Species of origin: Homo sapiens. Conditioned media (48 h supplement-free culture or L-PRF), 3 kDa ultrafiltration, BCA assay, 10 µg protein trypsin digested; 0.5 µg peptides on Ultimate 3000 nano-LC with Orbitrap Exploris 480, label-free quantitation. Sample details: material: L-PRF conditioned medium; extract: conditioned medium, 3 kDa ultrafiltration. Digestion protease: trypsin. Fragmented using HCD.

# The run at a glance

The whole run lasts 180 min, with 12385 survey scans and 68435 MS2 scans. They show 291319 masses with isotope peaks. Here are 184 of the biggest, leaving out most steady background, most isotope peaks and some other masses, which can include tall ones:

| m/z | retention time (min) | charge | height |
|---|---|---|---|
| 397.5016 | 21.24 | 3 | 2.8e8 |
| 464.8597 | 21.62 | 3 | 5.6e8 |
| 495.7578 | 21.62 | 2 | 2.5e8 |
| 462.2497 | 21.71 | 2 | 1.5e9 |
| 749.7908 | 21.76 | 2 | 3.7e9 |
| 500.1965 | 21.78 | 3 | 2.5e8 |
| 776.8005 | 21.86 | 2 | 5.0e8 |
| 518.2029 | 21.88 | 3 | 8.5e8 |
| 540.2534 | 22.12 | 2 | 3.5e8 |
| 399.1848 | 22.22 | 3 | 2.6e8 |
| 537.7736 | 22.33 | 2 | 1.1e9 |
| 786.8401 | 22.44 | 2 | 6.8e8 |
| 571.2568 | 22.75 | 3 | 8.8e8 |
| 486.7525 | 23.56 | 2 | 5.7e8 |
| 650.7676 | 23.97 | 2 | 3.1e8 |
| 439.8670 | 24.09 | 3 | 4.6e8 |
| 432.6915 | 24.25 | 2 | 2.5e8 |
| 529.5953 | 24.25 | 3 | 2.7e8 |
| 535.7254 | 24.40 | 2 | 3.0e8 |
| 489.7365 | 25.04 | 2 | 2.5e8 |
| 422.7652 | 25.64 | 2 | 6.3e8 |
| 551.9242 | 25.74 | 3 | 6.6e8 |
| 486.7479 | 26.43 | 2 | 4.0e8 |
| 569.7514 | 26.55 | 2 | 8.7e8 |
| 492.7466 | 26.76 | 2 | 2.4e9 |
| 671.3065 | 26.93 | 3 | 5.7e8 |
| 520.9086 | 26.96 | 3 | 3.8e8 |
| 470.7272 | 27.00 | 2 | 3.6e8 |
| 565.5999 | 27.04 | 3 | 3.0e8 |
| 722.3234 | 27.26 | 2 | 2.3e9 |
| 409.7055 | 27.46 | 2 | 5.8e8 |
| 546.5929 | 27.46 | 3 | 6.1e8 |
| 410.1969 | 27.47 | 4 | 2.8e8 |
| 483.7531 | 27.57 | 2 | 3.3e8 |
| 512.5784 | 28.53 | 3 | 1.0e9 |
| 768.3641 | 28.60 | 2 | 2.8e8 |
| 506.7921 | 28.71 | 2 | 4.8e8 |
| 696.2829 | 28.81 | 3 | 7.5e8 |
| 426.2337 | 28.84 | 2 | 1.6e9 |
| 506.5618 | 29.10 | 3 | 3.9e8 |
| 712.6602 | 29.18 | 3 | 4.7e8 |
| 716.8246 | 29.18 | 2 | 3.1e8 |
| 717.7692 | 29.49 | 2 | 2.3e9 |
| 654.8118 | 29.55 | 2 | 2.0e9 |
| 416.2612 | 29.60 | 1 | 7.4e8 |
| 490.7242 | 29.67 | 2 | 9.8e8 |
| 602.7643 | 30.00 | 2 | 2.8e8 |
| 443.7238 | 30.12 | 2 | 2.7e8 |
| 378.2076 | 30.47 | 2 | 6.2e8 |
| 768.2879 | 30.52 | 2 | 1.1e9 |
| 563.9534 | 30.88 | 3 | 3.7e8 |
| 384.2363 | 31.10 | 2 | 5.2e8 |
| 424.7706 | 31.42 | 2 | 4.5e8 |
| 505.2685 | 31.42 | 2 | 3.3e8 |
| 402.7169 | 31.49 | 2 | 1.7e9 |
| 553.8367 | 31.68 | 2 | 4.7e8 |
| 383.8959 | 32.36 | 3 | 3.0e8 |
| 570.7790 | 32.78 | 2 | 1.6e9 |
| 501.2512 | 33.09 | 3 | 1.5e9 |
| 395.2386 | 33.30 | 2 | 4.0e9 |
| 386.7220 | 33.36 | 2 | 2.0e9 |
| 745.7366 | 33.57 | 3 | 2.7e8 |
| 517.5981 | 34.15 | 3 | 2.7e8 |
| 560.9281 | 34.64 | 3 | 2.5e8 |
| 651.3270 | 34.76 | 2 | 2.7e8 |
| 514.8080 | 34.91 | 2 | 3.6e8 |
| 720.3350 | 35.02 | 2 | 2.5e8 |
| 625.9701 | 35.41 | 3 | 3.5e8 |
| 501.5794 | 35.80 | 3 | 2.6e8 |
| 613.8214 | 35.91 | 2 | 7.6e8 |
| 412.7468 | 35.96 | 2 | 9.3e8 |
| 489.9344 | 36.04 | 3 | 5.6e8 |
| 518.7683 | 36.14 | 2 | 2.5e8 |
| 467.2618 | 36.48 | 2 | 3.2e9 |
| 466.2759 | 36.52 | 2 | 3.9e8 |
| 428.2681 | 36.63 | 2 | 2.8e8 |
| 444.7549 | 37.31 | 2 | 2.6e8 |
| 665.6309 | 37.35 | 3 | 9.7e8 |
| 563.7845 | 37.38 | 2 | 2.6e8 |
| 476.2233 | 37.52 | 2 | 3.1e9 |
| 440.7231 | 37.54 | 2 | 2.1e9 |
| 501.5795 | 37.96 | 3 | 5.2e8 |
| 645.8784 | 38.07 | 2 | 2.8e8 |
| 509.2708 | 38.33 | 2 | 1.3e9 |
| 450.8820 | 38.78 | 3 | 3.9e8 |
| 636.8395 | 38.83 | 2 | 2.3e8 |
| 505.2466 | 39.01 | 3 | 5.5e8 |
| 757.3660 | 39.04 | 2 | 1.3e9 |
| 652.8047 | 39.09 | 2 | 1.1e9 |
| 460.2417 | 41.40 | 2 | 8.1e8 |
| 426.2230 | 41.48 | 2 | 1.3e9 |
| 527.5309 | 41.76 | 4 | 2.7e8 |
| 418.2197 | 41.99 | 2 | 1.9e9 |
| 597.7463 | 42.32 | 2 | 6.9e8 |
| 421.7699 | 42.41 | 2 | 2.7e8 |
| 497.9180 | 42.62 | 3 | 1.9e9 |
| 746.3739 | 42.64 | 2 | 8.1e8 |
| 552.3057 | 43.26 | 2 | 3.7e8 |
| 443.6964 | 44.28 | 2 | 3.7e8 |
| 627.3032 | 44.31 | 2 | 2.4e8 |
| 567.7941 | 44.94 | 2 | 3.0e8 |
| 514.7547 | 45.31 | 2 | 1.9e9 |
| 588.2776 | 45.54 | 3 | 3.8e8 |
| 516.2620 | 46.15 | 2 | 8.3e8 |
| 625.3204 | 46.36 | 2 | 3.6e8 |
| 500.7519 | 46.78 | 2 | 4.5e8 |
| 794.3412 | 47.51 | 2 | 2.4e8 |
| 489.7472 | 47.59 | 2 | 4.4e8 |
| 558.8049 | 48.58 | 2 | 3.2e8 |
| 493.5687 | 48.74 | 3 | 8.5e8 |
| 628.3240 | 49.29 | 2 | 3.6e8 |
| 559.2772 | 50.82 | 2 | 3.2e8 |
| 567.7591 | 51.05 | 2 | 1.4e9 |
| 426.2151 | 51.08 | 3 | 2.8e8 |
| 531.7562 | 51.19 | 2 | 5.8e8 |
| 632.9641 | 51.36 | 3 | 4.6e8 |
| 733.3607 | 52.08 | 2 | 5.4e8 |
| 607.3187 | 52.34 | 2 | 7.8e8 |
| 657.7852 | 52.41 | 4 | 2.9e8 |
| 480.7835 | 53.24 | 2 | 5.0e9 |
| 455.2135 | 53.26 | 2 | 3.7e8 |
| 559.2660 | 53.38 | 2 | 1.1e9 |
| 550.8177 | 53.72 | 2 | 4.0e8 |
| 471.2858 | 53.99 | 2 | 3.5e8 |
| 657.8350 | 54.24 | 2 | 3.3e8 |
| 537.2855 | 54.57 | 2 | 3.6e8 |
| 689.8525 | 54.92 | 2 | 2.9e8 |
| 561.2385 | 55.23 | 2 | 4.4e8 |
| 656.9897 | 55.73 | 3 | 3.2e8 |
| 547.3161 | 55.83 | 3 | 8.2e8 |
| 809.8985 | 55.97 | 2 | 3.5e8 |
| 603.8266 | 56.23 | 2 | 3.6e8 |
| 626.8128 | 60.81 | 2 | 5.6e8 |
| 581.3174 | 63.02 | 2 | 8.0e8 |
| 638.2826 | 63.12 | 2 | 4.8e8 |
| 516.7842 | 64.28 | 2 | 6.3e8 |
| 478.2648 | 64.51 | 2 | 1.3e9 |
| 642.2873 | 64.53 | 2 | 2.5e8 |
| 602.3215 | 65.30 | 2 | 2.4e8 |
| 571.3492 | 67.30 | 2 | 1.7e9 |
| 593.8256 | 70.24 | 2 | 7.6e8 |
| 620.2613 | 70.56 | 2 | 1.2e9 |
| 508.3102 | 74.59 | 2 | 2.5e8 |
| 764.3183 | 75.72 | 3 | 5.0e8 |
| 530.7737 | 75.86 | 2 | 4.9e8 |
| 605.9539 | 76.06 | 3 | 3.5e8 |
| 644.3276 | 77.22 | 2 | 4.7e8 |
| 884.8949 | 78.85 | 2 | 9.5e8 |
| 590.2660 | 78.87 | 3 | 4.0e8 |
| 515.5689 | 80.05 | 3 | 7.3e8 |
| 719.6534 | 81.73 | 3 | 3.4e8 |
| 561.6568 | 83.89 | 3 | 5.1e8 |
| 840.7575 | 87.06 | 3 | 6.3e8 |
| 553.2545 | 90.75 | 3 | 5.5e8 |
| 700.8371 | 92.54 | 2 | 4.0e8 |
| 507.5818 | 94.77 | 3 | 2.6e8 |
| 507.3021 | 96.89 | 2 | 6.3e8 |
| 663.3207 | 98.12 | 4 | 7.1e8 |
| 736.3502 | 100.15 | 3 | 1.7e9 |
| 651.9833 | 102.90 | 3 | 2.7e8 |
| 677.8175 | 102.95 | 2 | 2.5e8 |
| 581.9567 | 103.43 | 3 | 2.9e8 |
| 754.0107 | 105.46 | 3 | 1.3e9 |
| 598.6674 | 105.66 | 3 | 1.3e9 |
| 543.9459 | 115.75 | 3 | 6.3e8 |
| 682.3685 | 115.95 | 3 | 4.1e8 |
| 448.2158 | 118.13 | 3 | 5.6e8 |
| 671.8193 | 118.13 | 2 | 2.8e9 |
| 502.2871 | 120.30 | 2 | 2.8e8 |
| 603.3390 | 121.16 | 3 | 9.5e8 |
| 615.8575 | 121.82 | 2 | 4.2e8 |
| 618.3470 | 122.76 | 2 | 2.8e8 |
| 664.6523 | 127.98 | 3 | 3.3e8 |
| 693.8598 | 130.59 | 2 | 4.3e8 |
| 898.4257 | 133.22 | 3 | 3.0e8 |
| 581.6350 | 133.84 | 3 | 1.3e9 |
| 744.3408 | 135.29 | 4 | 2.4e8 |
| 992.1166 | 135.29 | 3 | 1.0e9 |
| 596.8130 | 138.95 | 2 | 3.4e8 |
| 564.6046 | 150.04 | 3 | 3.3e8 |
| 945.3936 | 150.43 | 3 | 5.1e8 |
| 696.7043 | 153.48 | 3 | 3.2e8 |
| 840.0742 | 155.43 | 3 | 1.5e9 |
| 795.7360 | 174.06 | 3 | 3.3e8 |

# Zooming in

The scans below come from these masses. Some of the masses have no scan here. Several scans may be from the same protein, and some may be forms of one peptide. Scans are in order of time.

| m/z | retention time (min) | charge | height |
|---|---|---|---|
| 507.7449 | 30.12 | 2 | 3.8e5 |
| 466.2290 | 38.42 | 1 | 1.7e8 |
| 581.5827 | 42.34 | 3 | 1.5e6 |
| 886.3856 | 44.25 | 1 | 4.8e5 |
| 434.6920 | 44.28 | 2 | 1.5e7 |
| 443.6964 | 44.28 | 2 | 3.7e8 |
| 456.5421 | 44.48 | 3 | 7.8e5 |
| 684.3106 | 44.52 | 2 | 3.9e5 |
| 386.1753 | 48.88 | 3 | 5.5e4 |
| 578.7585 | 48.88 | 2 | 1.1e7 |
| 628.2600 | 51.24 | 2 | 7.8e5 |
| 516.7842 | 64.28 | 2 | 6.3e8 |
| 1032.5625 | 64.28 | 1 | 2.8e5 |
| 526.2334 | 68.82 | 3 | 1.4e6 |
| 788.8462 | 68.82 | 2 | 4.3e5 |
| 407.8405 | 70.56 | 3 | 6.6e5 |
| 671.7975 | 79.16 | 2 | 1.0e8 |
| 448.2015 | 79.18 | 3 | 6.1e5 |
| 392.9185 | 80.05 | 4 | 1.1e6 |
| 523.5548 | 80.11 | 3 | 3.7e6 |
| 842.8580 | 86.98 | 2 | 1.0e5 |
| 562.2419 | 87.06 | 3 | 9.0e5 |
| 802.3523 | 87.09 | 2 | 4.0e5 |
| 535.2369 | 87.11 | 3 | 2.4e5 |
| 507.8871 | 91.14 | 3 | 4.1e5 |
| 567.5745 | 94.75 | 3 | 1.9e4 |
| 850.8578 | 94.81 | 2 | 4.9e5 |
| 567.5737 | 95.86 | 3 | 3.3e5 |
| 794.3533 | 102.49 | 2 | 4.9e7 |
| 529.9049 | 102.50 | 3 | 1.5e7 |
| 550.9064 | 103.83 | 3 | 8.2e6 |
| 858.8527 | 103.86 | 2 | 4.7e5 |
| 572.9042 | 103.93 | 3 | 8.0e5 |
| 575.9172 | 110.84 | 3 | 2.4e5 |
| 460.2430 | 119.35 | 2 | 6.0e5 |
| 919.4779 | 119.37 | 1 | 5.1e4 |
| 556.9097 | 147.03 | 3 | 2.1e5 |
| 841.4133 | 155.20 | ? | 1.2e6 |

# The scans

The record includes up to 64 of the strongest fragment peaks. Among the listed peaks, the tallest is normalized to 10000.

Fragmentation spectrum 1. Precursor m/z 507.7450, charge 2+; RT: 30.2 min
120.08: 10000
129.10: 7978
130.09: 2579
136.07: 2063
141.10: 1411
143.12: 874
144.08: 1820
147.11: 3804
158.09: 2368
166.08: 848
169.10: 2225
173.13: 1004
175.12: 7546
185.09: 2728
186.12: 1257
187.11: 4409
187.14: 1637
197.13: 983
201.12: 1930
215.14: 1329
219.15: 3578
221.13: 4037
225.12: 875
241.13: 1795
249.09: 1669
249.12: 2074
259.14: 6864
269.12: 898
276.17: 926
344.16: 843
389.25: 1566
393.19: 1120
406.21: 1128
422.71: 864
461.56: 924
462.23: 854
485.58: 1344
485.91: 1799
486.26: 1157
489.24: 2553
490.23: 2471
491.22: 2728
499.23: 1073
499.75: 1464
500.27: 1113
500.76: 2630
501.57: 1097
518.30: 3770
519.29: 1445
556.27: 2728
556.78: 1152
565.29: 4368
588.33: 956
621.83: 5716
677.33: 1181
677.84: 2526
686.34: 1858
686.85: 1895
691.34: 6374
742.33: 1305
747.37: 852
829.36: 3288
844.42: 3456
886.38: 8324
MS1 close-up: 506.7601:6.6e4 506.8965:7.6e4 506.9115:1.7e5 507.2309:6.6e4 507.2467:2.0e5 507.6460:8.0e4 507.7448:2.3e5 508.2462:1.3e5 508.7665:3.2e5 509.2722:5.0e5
Ranked matches:
* KGSWYSMR (99%)
Peaks accounted for: 136.07 imm(Y); 158.09 y1-NH3; 169.10 b2-NH3; 175.12 y1; 186.12 b2; 393.19 y3; 499.23 p-NH3++; 742.33 y5; 829.36 y6; 886.38 y7

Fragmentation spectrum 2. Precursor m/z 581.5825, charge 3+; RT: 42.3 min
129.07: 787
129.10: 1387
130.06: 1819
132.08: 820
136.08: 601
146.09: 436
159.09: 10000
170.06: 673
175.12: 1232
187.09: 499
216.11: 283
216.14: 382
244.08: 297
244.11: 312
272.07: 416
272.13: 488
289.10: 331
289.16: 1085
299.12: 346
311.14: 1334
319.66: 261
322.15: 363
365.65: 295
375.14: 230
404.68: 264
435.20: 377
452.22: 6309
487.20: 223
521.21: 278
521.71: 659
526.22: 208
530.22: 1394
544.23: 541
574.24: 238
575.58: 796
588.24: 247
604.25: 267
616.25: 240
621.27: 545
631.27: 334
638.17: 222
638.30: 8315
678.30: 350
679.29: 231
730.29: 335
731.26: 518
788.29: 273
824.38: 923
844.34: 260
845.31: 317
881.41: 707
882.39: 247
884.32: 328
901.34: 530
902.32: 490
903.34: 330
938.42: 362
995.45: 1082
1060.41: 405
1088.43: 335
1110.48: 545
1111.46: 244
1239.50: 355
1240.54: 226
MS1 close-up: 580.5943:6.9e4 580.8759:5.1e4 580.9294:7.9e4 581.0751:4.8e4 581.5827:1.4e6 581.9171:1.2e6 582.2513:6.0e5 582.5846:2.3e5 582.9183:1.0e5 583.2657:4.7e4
Ranked matches:
* QC[+57.0215]SKEDGGGWWYNR (99%)
Peaks accounted for: 136.08 imm(Y); 159.09 imm(W); 175.12 y1; 216.11 internal-GW-CO; 216.14 internal-SK; 244.11 internal-GW; 272.07 b2-NH3; 272.13 y2-NH3; 289.10 b2; 289.16 y2; 311.14 y4-NH3++; 319.66 y4++; 365.65 b6-H2O++; 435.20 y3-NH3; 452.22 y3; 487.20 b4-NH3; 575.58 p-H2O+++; 621.27 y4-NH3; 638.30 y4; 731.26 b6-NH3; 788.29 b7-NH3; 824.38 y5; 845.31 b8-NH3; 881.41 y6; 901.34 b9-H2O; 902.32 b9-NH3; 938.42 y7; 995.45 y8; 1110.48 y9; 1239.50 y10

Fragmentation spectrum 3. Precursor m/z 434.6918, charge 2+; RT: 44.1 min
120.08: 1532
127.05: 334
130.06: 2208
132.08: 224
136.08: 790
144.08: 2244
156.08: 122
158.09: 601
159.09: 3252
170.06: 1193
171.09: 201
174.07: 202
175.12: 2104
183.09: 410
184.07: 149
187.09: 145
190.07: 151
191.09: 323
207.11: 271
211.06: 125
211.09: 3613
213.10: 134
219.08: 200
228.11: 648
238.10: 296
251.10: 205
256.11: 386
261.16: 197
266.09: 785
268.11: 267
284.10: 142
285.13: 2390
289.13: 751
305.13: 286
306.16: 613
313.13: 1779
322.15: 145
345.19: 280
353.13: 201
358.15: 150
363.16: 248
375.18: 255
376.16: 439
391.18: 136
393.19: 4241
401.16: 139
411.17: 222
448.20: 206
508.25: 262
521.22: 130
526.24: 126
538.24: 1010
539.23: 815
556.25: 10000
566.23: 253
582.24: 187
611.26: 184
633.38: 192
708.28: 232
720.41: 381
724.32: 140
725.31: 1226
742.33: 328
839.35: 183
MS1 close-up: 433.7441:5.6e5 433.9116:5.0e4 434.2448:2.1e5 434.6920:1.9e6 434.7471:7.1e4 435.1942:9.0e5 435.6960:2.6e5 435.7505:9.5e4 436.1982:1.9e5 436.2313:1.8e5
Compared with scan 1, this peptide measures about 146.11 Da lighter. The peaks in common include scan 1's y1, y3 and y5.
Ranked matches:
* GS[-18.0106]WYSMR (90%)
Peaks accounted for: 127.05 b2; 136.08 imm(Y); 158.09 y1-NH3; 159.09 imm(W); 175.12 y1; 191.09 internal-SM-CO; 219.08 internal-SM; 228.11 internal-S[-18.0106]W-CO; 238.10 internal-S[-18.0106]W-H2O; 251.10 internal-YS; 256.11 internal-S[-18.0106]W; 285.13 a3; 289.13 y2-NH3; 306.16 y2; 313.13 b3; 363.16 y5-NH3++; 375.18 y3-H2O; 376.16 y3-NH3; 393.19 y3; 538.24 y4-H2O; 539.23 y4-NH3; 556.25 y4; 724.32 y5-H2O; 725.31 y5-NH3; 742.33 y5

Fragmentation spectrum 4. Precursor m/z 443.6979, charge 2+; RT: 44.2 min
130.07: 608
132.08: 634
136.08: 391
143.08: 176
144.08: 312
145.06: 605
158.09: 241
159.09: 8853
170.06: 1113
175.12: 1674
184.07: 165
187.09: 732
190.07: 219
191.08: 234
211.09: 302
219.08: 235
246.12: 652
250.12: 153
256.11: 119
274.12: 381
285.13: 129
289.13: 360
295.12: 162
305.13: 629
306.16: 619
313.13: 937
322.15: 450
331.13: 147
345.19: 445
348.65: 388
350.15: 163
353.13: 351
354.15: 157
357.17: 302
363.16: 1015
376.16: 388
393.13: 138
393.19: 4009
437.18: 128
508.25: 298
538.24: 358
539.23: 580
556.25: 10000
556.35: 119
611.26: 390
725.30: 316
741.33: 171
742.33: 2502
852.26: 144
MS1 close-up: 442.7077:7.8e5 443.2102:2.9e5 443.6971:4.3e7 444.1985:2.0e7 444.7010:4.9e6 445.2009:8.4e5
Compared with scan 3, this peptide measures about 18.01 Da heavier. Shared peaks include that scan's y1, y2, y3, y4 and y5. Moved by the same mass: that scan's b2 to 145.06.
Ranked matches:
* GSWYSMR (99%)
Peaks accounted for: 136.08 imm(Y); 145.06 b2; 158.09 y1-NH3; 159.09 imm(W); 175.12 y1; 191.08 internal-SM-CO; 219.08 internal-SM; 246.12 internal-SW-CO; 256.11 internal-SW-H2O; 274.12 internal-SW; 289.13 y2-NH3; 306.16 y2; 313.13 b3-H2O; 322.15 internal-WY-CO; 350.15 internal-WY; 363.16 y5-NH3++; 376.16 y3-NH3; 393.19 y3; 437.18 internal-SWY; 538.24 y4-H2O; 539.23 y4-NH3; 556.25 y4; 725.30 y5-NH3; 742.33 y5

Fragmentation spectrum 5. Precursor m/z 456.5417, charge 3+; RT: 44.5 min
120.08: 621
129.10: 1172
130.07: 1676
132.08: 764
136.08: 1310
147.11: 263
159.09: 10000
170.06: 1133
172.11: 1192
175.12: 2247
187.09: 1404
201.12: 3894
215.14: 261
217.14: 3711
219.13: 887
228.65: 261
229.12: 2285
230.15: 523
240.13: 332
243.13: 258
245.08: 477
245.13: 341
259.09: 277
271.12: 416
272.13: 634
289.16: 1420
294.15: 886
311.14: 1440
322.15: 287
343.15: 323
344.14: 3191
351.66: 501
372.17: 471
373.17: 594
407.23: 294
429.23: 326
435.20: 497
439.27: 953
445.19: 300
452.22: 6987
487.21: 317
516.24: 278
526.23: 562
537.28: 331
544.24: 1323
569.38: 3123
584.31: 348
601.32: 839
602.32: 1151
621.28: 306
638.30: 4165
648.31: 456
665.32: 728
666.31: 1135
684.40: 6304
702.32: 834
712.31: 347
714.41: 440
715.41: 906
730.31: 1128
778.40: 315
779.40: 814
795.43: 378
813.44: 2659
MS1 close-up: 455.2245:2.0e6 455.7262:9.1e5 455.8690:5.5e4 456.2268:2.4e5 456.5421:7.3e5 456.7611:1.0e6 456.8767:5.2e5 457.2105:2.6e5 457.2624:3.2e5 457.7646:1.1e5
Relative to scan 2, the neutral mass is about 375.12 Da lighter. Shared peaks include scan 2's y1, y2, y3 and y4.
Ranked matches:
* KEDGGGWWYNR (99%)
Peaks accounted for: 136.08 imm(Y); 159.09 imm(W); 175.12 y1; 187.09 b3++; 230.15 a2; 240.13 b2-H2O; 245.08 internal-ED; 272.13 y2-NH3; 289.16 y2; 311.14 y4-NH3++; 373.17 b3; 435.20 y3-NH3; 452.22 y3; 487.21 b5; 516.24 a6; 526.23 b6-H2O; 544.24 b6; 621.28 y4-NH3; 638.30 y4; 702.32 a7; 712.31 b7-H2O; 730.31 b7

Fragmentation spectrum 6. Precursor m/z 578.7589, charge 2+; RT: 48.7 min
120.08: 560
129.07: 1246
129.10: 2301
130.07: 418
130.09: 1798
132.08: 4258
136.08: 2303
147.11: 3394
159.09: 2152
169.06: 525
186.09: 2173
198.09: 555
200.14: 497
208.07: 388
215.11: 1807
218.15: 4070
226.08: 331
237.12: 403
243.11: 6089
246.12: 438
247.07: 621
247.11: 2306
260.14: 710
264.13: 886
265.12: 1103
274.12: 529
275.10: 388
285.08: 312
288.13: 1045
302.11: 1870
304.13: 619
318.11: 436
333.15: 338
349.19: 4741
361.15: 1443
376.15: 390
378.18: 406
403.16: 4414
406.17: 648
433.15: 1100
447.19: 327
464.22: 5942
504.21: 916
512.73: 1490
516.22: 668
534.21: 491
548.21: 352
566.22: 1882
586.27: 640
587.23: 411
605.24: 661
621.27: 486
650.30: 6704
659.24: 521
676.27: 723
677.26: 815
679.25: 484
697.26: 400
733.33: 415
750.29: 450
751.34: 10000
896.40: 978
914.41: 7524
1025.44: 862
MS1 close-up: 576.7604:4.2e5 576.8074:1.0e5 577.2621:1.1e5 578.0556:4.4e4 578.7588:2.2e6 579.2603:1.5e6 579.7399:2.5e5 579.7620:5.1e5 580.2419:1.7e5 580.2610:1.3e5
Ranked matches:
* GGQYTWDMAK (99%)
Peaks accounted for: 129.10 y1-H2O; 130.09 y1-NH3; 136.08 imm(Y); 147.11 y1; 159.09 imm(W); 186.09 internal-GQ; 200.14 y2-H2O; 215.11 a3; 218.15 y2; 226.08 b3-NH3; 237.12 internal-YT-CO; 243.11 b3; 247.07 internal-DM; 247.11 internal-YT-H2O; 260.14 internal-TW-CO; 265.12 internal-YT; 274.12 internal-WD-CO; 288.13 internal-TW; 302.11 internal-WD; 318.11 internal-DMA; 349.19 y3; 378.18 a4; 403.16 internal-TWD; 406.17 b4; 447.19 y4-NH3; 464.22 y4; 512.73 y8-H2O++; 566.22 internal-YTWD; 650.30 y5; 676.27 b6-NH3; 733.33 y6-H2O; 751.34 y6; 896.40 y7-H2O; 914.41 y7; 1025.44 y8-NH3

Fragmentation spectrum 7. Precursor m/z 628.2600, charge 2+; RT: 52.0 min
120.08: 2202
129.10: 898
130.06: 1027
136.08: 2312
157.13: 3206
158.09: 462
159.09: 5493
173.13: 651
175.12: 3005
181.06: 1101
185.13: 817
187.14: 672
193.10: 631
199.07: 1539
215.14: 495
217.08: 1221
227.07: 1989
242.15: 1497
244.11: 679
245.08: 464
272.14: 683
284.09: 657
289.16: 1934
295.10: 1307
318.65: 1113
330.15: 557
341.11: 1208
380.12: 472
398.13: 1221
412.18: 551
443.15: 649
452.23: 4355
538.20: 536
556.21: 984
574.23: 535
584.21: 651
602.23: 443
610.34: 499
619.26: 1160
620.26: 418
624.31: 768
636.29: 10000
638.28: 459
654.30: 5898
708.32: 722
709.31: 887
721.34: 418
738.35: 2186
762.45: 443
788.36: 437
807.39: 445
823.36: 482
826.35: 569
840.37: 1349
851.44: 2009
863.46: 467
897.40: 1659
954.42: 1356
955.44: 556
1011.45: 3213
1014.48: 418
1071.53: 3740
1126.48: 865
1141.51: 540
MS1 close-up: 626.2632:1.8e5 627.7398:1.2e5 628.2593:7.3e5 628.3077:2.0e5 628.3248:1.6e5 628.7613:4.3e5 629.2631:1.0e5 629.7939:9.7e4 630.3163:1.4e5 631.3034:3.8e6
Compared with scan 5, this peptide measures about 112.10 Da lighter. Shared peaks include scan 5's y1, y2 and y3.
Ranked matches:
* EDGGGWW[+15.9949]YNR (90%)
Peaks accounted for: 136.08 imm(Y); 158.09 y1-NH3; 159.09 imm(W); 175.12 y1; 217.08 a2; 227.07 b2-H2O; 244.11 internal-GW; 245.08 b2; 272.14 y2-NH3; 284.09 b3-H2O; 289.16 y2; 341.11 b4-H2O; 398.13 b5-H2O; 412.18 y5-NH3++; 452.23 y3; 574.23 a6; 584.21 b6-H2O; 602.23 b6; 619.26 p-H2O++; 636.29 y4-H2O; 654.30 y4; 823.36 y5-NH3; 840.37 y5; 897.40 y6; 954.42 y7; 1011.45 y8; 1126.48 y9

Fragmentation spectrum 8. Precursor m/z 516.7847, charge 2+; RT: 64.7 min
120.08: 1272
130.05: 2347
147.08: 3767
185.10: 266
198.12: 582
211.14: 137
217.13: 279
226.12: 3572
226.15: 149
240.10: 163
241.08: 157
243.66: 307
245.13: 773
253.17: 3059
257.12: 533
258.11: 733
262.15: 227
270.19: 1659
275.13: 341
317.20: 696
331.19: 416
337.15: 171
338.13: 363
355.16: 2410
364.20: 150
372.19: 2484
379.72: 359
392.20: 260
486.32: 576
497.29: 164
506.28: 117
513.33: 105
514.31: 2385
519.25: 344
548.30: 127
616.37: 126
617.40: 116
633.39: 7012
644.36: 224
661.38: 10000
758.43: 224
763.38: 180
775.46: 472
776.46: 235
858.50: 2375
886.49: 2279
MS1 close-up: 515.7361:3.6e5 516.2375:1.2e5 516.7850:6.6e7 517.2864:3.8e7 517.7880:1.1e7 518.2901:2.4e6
Ranked matches:
* IRPFFPQQ (99%)
Peaks accounted for: 120.08 imm(F); 130.05 y1-NH3; 147.08 y1; 198.12 internal-PQ-CO; 217.13 internal-PF-CO; 226.12 internal-PQ; 245.13 internal-PF; 253.17 b2-NH3; 257.12 y2-H2O; 258.11 y2-NH3; 270.19 b2; 275.13 y2; 331.19 b5++; 355.16 y3-NH3; 372.19 y3; 379.72 b6++; 392.20 internal-PFF; 486.32 a4; 497.29 b4-NH3; 514.31 b4; 519.25 y4; 548.30 internal-RPFF; 633.39 a5; 644.36 b5-NH3; 661.38 b5; 758.43 b6; 763.38 y6; 858.50 a7; 886.49 b7

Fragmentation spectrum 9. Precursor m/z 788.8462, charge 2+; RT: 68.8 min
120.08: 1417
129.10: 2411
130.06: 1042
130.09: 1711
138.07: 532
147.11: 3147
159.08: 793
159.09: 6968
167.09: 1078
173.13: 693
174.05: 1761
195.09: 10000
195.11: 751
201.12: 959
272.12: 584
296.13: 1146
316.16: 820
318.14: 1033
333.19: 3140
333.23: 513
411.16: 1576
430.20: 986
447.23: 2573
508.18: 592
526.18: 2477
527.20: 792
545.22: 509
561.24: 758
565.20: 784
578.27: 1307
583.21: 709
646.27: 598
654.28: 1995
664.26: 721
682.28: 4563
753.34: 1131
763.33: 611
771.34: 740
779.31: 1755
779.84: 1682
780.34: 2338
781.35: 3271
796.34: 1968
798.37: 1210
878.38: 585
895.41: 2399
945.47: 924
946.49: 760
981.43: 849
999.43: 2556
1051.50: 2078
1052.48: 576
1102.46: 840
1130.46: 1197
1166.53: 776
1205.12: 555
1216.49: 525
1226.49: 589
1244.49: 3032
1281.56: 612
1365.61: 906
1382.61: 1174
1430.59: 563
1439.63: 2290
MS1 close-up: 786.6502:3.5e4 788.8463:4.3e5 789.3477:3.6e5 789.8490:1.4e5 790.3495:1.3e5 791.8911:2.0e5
Ranked matches:
* HGTDDGVVW[+31.9898]MNWK (90%)
Peaks accounted for: 129.10 y1-H2O; 130.09 y1-NH3; 147.11 y1; 159.08 internal-GT; 159.09 imm(W); 167.09 a2; 195.09 b2; 272.12 internal-DGV; 296.13 b3; 316.16 y2-NH3; 318.14 internal-VW[+31.9898]; 333.19 y2; 411.16 b4; 430.20 y3-NH3; 447.23 y3; 508.18 b5-H2O; 526.18 b5; 561.24 y4-NH3; 565.20 b6-H2O; 578.27 y4; 583.21 b6; 654.28 a7; 664.26 b7-H2O; 682.28 b7; 763.33 b8-H2O; 779.31 y5-NH3; 779.84 p-H2O++; 780.34 p-NH3++; 781.35 b8; 796.34 y5; 878.38 y6-NH3; 895.41 y6; 999.43 b9; 1051.50 y8; 1102.46 a10; 1130.46 b10; 1166.53 y9; 1226.49 b11-H2O; 1244.49 b11; 1281.56 y10; 1382.61 y11; 1430.59 b12; 1439.63 y12

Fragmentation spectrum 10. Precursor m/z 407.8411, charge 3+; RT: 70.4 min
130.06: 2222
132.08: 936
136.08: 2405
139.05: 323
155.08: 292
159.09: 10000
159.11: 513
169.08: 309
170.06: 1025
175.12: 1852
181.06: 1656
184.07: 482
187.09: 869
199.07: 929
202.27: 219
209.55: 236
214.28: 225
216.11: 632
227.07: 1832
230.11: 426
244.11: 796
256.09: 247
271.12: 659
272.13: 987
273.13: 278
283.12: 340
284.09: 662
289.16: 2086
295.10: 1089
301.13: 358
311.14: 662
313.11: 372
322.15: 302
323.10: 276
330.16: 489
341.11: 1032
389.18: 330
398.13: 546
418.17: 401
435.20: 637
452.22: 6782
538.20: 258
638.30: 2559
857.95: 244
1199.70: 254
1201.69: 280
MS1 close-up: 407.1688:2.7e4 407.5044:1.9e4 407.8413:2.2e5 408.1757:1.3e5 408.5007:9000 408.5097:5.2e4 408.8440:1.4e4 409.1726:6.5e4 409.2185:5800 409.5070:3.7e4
Against scan 7, this peptide measures about 34.00 Da lighter. Shared peaks include scan 7's y1, y2 and y3.
Ranked matches:
* [-18.0106]-EDGGGWWYNR (65%)
* another sequence or form (35%)
Peaks accounted for: 136.08 imm(Y); 159.09 imm(W); 175.12 y1; 199.07 a2; 216.11 internal-GW-CO; 227.07 b2; 244.11 internal-GW; 256.09 a3; 272.13 y2-NH3; 284.09 b3; 289.16 y2; 301.13 internal-GGW; 311.14 y4-NH3++; 313.11 a4; 323.10 b4-H2O; 341.11 b4; 398.13 b5; 435.20 y3-NH3; 452.22 y3; 638.30 y4

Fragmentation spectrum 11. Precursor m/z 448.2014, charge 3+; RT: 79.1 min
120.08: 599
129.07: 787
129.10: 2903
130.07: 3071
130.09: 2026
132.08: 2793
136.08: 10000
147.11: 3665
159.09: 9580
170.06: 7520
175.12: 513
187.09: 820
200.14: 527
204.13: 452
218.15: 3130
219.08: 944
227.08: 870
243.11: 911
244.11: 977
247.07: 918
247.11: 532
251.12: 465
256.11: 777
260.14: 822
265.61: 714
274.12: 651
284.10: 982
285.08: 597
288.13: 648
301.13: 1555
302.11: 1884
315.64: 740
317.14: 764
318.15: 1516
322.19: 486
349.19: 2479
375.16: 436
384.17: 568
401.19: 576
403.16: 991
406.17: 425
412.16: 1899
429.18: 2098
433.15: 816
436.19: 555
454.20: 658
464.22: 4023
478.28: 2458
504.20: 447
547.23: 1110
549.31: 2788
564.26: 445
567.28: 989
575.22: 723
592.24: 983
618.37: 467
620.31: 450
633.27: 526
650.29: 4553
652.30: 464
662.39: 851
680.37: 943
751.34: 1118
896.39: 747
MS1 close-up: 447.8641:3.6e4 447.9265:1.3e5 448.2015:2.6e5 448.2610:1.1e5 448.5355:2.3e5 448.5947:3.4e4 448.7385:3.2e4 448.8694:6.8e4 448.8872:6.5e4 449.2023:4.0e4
Compared with scan 6, the neutral mass is about 186.08 Da heavier. Shared peaks include that scan's y1, y2, y3, y4, y5 and y6. Moved by the same mass: that scan's b3 to 429.18 (b4 here), b4 to 592.24 (b5 here).
Ranked matches:
* WGGQYTWDMAK (99%)
Peaks accounted for: 129.10 y1-H2O; 130.09 y1-NH3; 136.08 imm(Y); 147.11 y1; 159.09 imm(W); 200.14 y2-H2O; 218.15 y2; 219.08 internal-DM-CO; 243.11 internal-GGQ; 244.11 b2; 247.07 internal-DM; 260.14 internal-TW-CO; 288.13 internal-TW; 301.13 b3; 302.11 internal-WD; 317.14 y5-NH3++; 349.19 y3; 401.19 a4; 403.16 internal-TWD; 406.17 internal-GGQY; 412.16 b4-NH3; 429.18 b4; 433.15 internal-WDM; 464.22 y4; 564.26 a5; 575.22 b5-NH3; 592.24 b5; 633.27 y5-NH3; 650.29 y5; 751.34 y6; 896.39 y7-H2O

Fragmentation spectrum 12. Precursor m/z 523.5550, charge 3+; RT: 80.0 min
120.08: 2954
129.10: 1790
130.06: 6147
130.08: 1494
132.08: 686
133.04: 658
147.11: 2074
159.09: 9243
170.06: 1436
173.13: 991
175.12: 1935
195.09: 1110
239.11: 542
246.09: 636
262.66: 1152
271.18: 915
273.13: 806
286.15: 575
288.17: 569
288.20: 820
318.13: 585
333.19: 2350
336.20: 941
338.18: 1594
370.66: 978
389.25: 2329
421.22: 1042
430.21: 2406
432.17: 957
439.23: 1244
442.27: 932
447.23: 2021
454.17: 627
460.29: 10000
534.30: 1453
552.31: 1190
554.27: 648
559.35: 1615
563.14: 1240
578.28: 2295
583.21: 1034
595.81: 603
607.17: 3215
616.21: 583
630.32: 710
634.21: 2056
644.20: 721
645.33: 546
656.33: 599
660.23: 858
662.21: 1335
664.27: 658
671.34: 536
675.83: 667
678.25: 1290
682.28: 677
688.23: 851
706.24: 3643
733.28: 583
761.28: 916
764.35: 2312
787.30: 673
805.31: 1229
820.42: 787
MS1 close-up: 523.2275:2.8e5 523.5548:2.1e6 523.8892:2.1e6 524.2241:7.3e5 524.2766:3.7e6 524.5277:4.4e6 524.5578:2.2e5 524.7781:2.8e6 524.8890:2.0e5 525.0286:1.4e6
Compared with scan 9, the neutral mass is about 8.03 Da lighter. Shared peaks include that scan's b2, y1, y2, y3 and y4.
Ranked matches:
* HGTDDGVVWMNWK, carrying an aluminium ion in place of three protons (+23.958 Da) at an undetermined site (90%)
Peaks accounted for: 129.10 y1-H2O; 130.08 y1-NH3; 147.11 y1; 159.09 imm(W); 195.09 b2; 333.19 y2; 430.21 y3-NH3; 432.17 internal-WMN; 447.23 y3; 578.28 y4; 607.17 b6; 688.23 b7-H2O; 706.24 b7; 764.35 y5; 787.30 b8-H2O; 805.31 b8

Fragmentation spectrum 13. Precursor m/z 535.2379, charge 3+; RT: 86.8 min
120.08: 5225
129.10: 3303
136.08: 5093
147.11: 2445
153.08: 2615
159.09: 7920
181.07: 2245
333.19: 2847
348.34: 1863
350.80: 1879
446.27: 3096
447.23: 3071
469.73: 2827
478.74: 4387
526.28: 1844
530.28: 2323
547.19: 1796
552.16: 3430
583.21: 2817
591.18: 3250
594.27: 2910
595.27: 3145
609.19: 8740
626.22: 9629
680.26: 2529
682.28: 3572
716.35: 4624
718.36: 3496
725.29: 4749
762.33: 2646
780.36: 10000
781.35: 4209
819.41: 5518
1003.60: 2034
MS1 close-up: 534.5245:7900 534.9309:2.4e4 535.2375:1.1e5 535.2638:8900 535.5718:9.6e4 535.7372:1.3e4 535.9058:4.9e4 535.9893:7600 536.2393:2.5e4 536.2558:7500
Compared with scan 9, this peptide measures about 27.01 Da heavier. Shared peaks include that scan's y1, y2 and y3.
Ranked matches:
* [+43.0058]-HGTDDGVVWM[+15.9949]NWK (85%)
* another sequence or form (15%)
Peaks accounted for: 129.10 y1-H2O; 147.11 y1; 153.08 a1; 159.09 imm(W); 181.07 b1; 333.19 y2; 447.23 y3; 594.27 y4; 626.22 b6; 725.29 b7; 780.36 y5

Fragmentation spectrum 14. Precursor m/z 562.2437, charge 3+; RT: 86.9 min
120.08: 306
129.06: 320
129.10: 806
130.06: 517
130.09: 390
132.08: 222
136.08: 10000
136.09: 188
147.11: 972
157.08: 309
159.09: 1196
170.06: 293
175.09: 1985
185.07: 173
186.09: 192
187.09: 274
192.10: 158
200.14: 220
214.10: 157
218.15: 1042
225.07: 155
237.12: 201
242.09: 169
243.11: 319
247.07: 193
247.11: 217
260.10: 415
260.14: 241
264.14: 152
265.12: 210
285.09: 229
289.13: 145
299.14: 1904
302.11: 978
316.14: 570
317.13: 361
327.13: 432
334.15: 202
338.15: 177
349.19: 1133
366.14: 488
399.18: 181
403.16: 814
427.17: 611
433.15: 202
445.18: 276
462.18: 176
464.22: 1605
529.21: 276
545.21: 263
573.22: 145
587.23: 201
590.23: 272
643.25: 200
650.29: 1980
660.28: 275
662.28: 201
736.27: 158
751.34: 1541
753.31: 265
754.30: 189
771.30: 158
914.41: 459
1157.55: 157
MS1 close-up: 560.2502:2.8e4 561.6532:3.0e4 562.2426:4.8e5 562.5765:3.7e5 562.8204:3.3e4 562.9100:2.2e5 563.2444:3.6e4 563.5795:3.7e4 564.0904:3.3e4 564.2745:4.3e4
Relative to scan 11, the neutral mass is about 342.13 Da heavier. The peaks in common include scan 11's y1, y2, y3, y4, y5 and y6. Shifted by that mass: that scan's b3 to 643.25 (b5 here), b4 to 771.30 (b6 here).
Ranked matches:
* YYW[+15.9949]GGQYTWDMAK (90%)
Peaks accounted for: 129.10 y1-H2O; 130.09 y1-NH3; 136.08 imm(Y); 147.11 y1; 159.09 imm(W); 186.09 internal-GQ; 200.14 y2-H2O; 218.15 y2; 237.12 internal-YT-CO; 243.11 internal-GGQ; 247.07 internal-DM; 247.11 internal-YT-H2O; 260.10 internal-W[+15.9949]G; 265.12 internal-YT; 299.14 a2; 302.11 internal-WD; 317.13 y5-NH3++; 327.13 b2; 338.15 internal-YW[+15.9949]-CO; 349.19 y3; 366.14 internal-YW[+15.9949]; 403.16 internal-TWD; 433.15 internal-WDM; 464.22 y4; 529.21 b3; 643.25 b5; 650.29 y5; 751.34 y6; 771.30 b6; 914.41 y7

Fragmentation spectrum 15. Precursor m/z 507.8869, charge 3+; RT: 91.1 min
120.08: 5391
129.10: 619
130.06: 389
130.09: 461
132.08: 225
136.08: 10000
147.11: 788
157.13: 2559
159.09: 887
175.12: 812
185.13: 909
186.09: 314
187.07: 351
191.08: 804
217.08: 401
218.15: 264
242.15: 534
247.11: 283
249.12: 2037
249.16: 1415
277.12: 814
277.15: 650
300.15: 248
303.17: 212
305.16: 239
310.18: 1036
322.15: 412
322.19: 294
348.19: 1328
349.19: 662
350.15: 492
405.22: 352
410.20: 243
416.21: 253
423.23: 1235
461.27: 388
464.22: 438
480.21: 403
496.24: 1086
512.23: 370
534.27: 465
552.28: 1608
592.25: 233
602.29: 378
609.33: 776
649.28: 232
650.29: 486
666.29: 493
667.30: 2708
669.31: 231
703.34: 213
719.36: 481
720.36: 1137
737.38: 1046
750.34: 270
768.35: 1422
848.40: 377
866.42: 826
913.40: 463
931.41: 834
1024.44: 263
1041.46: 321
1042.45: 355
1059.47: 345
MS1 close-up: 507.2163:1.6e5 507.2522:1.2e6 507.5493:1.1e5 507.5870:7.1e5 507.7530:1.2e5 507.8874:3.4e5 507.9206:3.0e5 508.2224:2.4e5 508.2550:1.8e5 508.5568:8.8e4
Against scan 14, this peptide measures about 163.07 Da lighter. Shared peaks include scan 14's y1, y2, y3 and y4.
Ranked matches:
* YWGGQYTW[+15.9949]DMAK (60%)
* YWGGQYTWDM[+15.9949]AK (15%)
* another sequence or form (25%)
Positional isomers that this scan does not fully resolve.
Peaks accounted for under the best match: 129.10 y1-H2O; 130.09 y1-NH3; 136.08 imm(Y); 147.11 y1; 159.09 imm(W); 218.15 y2; 322.15 a2; 349.19 y3; 350.15 b2; 464.22 y4; 592.25 b5; 666.29 y5

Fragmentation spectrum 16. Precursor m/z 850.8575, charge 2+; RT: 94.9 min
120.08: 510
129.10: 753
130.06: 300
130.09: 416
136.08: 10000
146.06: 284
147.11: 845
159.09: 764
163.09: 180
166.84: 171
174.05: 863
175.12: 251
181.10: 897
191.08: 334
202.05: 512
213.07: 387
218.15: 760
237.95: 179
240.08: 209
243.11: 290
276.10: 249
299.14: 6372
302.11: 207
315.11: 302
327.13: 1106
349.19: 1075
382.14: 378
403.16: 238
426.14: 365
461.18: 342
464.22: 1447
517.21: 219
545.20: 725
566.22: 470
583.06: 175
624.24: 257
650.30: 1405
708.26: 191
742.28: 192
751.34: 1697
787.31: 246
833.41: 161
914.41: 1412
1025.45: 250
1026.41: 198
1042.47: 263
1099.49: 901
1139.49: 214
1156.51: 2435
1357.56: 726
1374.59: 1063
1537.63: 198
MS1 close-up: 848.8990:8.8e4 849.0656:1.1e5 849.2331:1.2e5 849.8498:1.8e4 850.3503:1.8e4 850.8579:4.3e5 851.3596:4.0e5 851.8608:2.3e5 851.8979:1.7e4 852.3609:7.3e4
Against scan 14, this peptide measures about 15.99 Da heavier. Recurring here: that scan's b2, y1, y2, y3, y4, y5, y6 and y7. Shifted by that mass: that scan's b3 to 545.20, b6 to 787.31.
Ranked matches:
* YYW[+31.9898]GGQYTWDMAK (90%)
Peaks accounted for: 129.10 y1-H2O; 130.09 y1-NH3; 136.08 imm(Y); 147.11 y1; 159.09 imm(W); 218.15 y2; 243.11 internal-GGQ; 276.10 internal-W[+31.9898]G; 299.14 a2; 302.11 internal-WD; 327.13 b2; 349.19 y3; 382.14 internal-YW[+31.9898]; 461.18 internal-W[+31.9898]GGQ; 464.22 y4; 517.21 a3; 545.20 b3; 650.30 y5; 751.34 y6; 787.31 b6; 914.41 y7; 1025.45 y8-NH3; 1042.47 y8; 1099.49 y9; 1139.49 y10-NH3; 1156.51 y10; 1357.56 y11-NH3; 1374.59 y11; 1537.63 y12

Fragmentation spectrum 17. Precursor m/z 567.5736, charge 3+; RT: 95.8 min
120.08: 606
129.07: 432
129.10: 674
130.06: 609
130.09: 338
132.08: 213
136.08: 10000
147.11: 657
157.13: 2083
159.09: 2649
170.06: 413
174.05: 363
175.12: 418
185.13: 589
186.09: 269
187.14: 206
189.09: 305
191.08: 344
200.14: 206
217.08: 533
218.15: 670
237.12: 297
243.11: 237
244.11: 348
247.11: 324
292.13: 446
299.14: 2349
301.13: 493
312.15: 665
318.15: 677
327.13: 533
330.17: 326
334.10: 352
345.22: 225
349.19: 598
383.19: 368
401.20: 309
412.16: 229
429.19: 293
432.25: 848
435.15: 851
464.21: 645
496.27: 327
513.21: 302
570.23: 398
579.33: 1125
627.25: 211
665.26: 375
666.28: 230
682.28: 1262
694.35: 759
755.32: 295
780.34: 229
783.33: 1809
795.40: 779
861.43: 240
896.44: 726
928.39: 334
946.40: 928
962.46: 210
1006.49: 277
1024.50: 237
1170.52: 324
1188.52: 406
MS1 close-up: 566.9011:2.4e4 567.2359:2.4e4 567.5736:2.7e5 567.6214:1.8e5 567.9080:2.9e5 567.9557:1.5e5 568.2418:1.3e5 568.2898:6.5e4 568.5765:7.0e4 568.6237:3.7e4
Same neutral mass as scan 16, at another charge. A modification may sit on another residue here, which would move the fragments between the two sites. Shared peaks include that scan's b2, y1, y2, y3 and y4.
Ranked matches:
* YYWGGQYTW[+31.9898]DMAK (90%)
Peaks accounted for: 129.10 y1-H2O; 130.09 y1-NH3; 136.08 imm(Y); 147.11 y1; 159.09 imm(W); 186.09 internal-GQ; 200.14 y2-H2O; 218.15 y2; 243.11 internal-GGQ; 244.11 internal-WG; 292.13 internal-QY; 299.14 a2; 301.13 internal-WGG; 327.13 b2; 334.10 internal-W[+31.9898]D; 349.19 y3; 429.19 internal-WGGQ; 435.15 internal-TW[+31.9898]D; 464.21 y4; 513.21 b3; 570.23 b4; 627.25 b5; 665.26 y5-NH3; 682.28 y5; 755.32 b6; 783.33 y6; 928.39 y7-H2O; 946.40 y7

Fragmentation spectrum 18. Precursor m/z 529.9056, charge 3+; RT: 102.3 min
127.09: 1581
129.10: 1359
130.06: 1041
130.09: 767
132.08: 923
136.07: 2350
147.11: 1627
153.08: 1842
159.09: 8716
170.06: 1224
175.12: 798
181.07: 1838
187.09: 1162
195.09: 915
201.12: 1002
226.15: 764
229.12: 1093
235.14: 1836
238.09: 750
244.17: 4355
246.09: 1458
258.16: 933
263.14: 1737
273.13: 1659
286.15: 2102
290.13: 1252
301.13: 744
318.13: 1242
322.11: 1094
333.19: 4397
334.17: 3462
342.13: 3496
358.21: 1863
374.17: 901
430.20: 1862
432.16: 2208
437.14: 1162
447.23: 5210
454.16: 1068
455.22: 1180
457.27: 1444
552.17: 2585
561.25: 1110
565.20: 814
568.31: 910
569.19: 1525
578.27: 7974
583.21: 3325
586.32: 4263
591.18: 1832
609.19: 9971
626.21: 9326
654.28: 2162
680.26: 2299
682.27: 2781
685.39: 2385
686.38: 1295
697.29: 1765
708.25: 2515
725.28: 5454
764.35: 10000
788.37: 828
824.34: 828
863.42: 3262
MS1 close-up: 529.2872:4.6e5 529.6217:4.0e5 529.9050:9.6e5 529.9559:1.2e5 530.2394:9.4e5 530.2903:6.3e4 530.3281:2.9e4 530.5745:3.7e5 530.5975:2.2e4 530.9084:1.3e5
Compared with scan 13, this peptide measures about 16.00 Da lighter. The peaks in common include scan 13's b1, b6, b7, y1, y2 and y3. Moved by the same mass: that scan's y4 to 578.27, y5 to 764.35.
Ranked matches:
* [+43.0058]-HGTDDGVVWMNWK (85%)
* another sequence or form (15%)
Peaks accounted for: 129.10 y1-H2O; 130.09 y1-NH3; 147.11 y1; 153.08 a1; 159.09 imm(W); 181.07 b1; 238.09 b2; 246.09 internal-MN; 258.16 internal-VW-CO; 273.13 internal-NW-CO; 286.15 internal-VW; 301.13 internal-NW; 318.13 internal-WM; 333.19 y2; 374.17 y5-NH3++; 430.20 y3-NH3; 447.23 y3; 454.16 b4; 561.25 y4-NH3; 569.19 b5; 578.27 y4; 626.21 b6; 697.29 a7; 725.28 b7; 764.35 y5; 824.34 b8; 863.42 y6

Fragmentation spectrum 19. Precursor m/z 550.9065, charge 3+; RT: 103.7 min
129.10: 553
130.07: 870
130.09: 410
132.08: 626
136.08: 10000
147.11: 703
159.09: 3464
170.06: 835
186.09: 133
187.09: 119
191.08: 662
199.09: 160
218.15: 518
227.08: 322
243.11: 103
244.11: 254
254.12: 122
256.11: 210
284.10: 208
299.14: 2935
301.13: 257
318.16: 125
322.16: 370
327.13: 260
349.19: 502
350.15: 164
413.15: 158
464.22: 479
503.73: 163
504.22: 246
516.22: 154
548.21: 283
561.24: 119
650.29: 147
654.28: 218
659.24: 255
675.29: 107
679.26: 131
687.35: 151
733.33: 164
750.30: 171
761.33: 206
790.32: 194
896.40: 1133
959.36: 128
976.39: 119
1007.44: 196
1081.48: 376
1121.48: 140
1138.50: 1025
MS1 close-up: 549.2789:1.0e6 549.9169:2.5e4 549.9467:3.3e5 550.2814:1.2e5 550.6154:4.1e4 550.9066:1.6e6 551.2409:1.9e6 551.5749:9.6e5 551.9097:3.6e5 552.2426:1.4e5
Against scan 14, this peptide measures about 34.01 Da lighter. Recurring here: scan 14's b2, y1, y2, y3, y4 and y5.
Ranked matches:
* YYWGGQYT[-18.0106]WDMAK (90%)
Peaks accounted for: 129.10 y1-H2O; 130.09 y1-NH3; 136.08 imm(Y); 147.11 y1; 159.09 imm(W); 186.09 internal-GQ; 218.15 y2; 243.11 internal-GGQ; 244.11 internal-WG; 299.14 a2; 301.13 internal-WGG; 322.16 internal-YW-CO; 327.13 b2; 349.19 y3; 350.15 internal-YW; 464.22 y4; 503.73 y8-H2O++; 504.22 y8-NH3++; 548.21 internal-YT[-18.0106]WD; 561.24 y10-NH3++; 650.29 y5; 654.28 y11-NH3++; 733.33 y6; 896.40 y7; 1081.48 y9; 1121.48 y10-NH3; 1138.50 y10

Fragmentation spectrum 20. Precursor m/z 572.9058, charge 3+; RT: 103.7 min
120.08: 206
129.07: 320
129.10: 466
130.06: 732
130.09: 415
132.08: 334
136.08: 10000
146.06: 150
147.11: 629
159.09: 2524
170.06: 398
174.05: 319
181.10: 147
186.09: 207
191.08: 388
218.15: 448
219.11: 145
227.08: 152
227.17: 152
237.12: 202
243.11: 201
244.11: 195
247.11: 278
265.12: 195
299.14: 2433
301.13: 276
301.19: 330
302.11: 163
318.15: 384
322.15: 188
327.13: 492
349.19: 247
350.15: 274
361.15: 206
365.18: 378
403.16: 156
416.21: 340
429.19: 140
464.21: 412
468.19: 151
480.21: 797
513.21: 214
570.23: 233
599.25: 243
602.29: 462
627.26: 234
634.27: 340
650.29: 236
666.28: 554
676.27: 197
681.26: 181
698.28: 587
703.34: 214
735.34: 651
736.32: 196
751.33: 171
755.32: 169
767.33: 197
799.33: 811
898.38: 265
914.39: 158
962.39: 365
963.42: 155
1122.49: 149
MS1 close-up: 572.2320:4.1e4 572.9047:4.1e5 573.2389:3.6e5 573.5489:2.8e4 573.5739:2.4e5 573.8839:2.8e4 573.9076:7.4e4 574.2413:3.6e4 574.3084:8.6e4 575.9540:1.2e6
Compared with scan 16, the neutral mass is about 16.00 Da heavier. The peaks in common include that scan's b2, y1 and y2. Shifted by that mass: scan 16's y3 to 365.18, y4 to 480.21.
Ranked matches:
* YYWGGQYTW[+31.9898]DM[+15.9949]AK (90%)
Peaks accounted for: 129.10 y1-H2O; 130.09 y1-NH3; 136.08 imm(Y); 147.11 y1; 159.09 imm(W); 186.09 internal-GQ; 218.15 y2; 237.12 internal-YT-CO; 243.11 internal-GGQ; 244.11 internal-WG; 247.11 internal-YT-H2O; 265.12 internal-YT; 299.14 a2; 301.13 internal-WGG; 301.19 y3-CH4SO; 322.15 internal-YW-CO; 327.13 b2; 350.15 internal-YW; 365.18 y3; 416.21 y4-CH4SO; 429.19 internal-WGGQ; 480.21 y4; 513.21 b3; 570.23 b4; 627.26 b5; 681.26 y5-NH3; 698.28 y5; 735.34 y6-CH4SO; 755.32 b6; 799.33 y6; 962.39 y7

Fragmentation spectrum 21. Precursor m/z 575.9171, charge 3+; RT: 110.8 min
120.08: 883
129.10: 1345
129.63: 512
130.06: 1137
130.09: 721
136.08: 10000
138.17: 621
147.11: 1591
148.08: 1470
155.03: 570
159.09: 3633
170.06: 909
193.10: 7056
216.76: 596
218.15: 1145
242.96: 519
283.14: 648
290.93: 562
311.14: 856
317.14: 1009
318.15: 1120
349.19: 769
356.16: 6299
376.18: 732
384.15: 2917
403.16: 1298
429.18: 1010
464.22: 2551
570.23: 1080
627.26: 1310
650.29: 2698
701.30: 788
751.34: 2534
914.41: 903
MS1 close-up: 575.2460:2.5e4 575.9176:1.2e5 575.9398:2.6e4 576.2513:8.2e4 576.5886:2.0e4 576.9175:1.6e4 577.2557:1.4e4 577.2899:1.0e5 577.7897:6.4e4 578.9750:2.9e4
Relative to scan 16, the neutral mass is about 25.03 Da heavier. Recurring here: that scan's y1, y2, y3, y4, y5, y6 and y7. Moved by the same mass: scan 16's b3 to 570.23.
Ranked matches:
* [+57.0215]-YYWGGQYTWDMAK (70%)
* another sequence or form (30%)
Peaks accounted for: 129.10 y1-H2O; 130.09 y1-NH3; 136.08 imm(Y); 147.11 y1; 159.09 imm(W); 193.10 a1; 218.15 y2; 317.14 y5-NH3++; 349.19 y3; 356.16 a2; 376.18 y6++; 384.15 b2; 429.18 internal-WGGQ; 464.22 y4; 570.23 b3; 627.26 b4; 650.29 y5; 751.34 y6; 914.41 y7

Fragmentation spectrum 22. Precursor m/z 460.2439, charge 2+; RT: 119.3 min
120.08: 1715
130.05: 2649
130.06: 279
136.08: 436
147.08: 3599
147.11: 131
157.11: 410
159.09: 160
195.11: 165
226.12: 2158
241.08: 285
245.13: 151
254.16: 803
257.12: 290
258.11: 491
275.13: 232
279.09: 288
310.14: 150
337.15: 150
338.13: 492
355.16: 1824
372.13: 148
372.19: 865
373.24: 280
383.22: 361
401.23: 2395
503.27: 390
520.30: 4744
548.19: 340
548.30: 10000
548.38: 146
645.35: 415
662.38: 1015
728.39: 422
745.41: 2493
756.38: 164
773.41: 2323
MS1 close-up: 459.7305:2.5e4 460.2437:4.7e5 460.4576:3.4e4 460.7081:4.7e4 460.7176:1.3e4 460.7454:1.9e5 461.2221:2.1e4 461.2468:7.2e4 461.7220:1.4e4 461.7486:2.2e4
Against scan 8, the neutral mass is about 113.08 Da lighter. The peaks in common include scan 8's y1, y2 and y3. Moved by the same mass: scan 8's b4 to 401.23 (b3 here), b5 to 548.30 (b4 here), b6 to 645.35 (b5 here), b7 to 773.41 (b6 here).
Ranked matches:
* RPFFPQQ (99%)
Peaks accounted for: 120.08 imm(F); 130.05 y1-NH3; 147.08 y1; 226.12 internal-PQ; 245.13 internal-PF; 254.16 b2; 257.12 y2-H2O; 258.11 y2-NH3; 275.13 y2; 355.16 y3-NH3; 372.19 y3; 373.24 a3; 383.22 b3-H2O; 401.23 b3; 520.30 a4; 548.30 b4; 645.35 b5; 745.41 a6; 756.38 b6-NH3; 773.41 b6

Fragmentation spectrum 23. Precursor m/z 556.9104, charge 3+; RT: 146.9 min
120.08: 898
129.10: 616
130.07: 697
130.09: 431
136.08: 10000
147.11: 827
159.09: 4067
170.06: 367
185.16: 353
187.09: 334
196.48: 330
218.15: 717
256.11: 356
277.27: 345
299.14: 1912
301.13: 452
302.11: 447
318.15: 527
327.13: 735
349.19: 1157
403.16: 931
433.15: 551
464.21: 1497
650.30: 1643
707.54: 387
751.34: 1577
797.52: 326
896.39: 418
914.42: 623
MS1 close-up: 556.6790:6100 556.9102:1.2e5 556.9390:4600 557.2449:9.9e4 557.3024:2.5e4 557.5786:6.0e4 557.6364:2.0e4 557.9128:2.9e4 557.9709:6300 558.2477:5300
Against scan 14, this peptide measures about 16.00 Da lighter. Recurring here: that scan's b2, y1, y2, y3, y4, y5, y6 and y7.
Ranked matches:
* YYWGGQYTWDMAK (99%)
Peaks accounted for: 129.10 y1-H2O; 130.09 y1-NH3; 136.08 imm(Y); 147.11 y1; 159.09 imm(W); 218.15 y2; 299.14 a2; 301.13 internal-WGG; 302.11 internal-WD; 327.13 b2; 349.19 y3; 403.16 internal-TWD; 433.15 internal-WDM; 464.21 y4; 650.30 y5; 751.34 y6; 896.39 y7-H2O; 914.42 y7

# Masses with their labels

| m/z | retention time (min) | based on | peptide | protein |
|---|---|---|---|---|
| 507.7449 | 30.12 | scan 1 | KGSWYSMR | FGB |
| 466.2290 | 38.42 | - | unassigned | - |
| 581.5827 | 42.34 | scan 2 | QC[+57.0215]SKEDGGGWWYNR | FGB |
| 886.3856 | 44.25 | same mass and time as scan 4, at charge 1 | GSWYSMR | FGB |
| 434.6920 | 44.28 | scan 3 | GS[-18.0106]WYSMR | FGB |
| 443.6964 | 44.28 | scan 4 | GSWYSMR | FGB |
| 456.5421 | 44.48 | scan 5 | KEDGGGWWYNR | FGB |
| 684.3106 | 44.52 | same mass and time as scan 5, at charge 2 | KEDGGGWWYNR | FGB |
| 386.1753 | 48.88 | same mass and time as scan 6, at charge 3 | GGQYTWDMAK | FGB |
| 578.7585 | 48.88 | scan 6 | GGQYTWDMAK | FGB |
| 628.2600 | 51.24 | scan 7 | EDGGGWW[+15.9949]YNR | FGB |
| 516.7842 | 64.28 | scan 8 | IRPFFPQQ | FGB |
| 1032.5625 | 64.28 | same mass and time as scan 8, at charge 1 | IRPFFPQQ | FGB |
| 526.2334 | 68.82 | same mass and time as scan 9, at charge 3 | HGTDDGVVW[+31.9898]MNWK | FGB |
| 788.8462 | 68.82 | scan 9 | HGTDDGVVW[+31.9898]MNWK | FGB |
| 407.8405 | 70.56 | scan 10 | [-18.0106]-EDGGGWWYNR (uncertain) | FGB, if the peptide is right |
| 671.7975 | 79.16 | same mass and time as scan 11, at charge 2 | WGGQYTWDMAK | FGB |
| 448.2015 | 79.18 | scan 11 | WGGQYTWDMAK | FGB |
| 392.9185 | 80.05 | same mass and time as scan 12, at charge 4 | HGTDDGVVWMNWK plus an aluminium ion in place of three protons (+23.958 Da), site not determined | FGB |
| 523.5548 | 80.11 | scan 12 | HGTDDGVVWMNWK plus an aluminium ion in place of three protons (+23.958 Da), site not determined | FGB |
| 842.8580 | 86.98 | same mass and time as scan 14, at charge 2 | YYW[+15.9949]GGQYTWDMAK | FGB |
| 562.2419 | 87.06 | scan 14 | YYW[+15.9949]GGQYTWDMAK | FGB |
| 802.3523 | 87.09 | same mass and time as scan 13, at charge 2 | [+43.0058]-HGTDDGVVWM[+15.9949]NWK | FGB |
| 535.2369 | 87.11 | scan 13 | [+43.0058]-HGTDDGVVWM[+15.9949]NWK | FGB |
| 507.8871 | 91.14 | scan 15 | YWGGQYTW[+15.9949]DMAK (uncertain) | FGB, if the peptide is right |
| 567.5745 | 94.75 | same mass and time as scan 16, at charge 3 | YYW[+31.9898]GGQYTWDMAK | FGB |
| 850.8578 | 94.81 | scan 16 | YYW[+31.9898]GGQYTWDMAK | FGB |
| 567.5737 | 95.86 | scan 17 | YYWGGQYTW[+31.9898]DMAK | FGB |
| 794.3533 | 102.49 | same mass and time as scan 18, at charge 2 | [+43.0058]-HGTDDGVVWMNWK | FGB |
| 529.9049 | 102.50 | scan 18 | [+43.0058]-HGTDDGVVWMNWK | FGB |
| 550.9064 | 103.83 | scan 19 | YYWGGQYT[-18.0106]WDMAK | FGB |
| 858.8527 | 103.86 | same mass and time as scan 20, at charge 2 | YYWGGQYTW[+31.9898]DM[+15.9949]AK | FGB |
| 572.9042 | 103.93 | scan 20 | YYWGGQYTW[+31.9898]DM[+15.9949]AK | FGB |
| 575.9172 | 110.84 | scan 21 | [+57.0215]-YYWGGQYTWDMAK (uncertain) | FGB, if the peptide is right |
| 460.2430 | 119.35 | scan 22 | RPFFPQQ | FGB |
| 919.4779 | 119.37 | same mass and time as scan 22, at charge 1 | RPFFPQQ | FGB |
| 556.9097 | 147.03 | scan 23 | YYWGGQYTWDMAK | FGB |
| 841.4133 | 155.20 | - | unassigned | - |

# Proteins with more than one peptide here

- Scans 1, 2, 3, 4, 5, 6, 7, 8, 9, 11, 12, 13, 14, 16, 17, 18, 19, 20, 22 and 23: 11 peptides of Fibrinogen beta chain (FGB, P02675). These scans cover residues 423-436, 446-478 and 484-491 of its 491 residues. Scans 10, 15 and 21 may belong here too.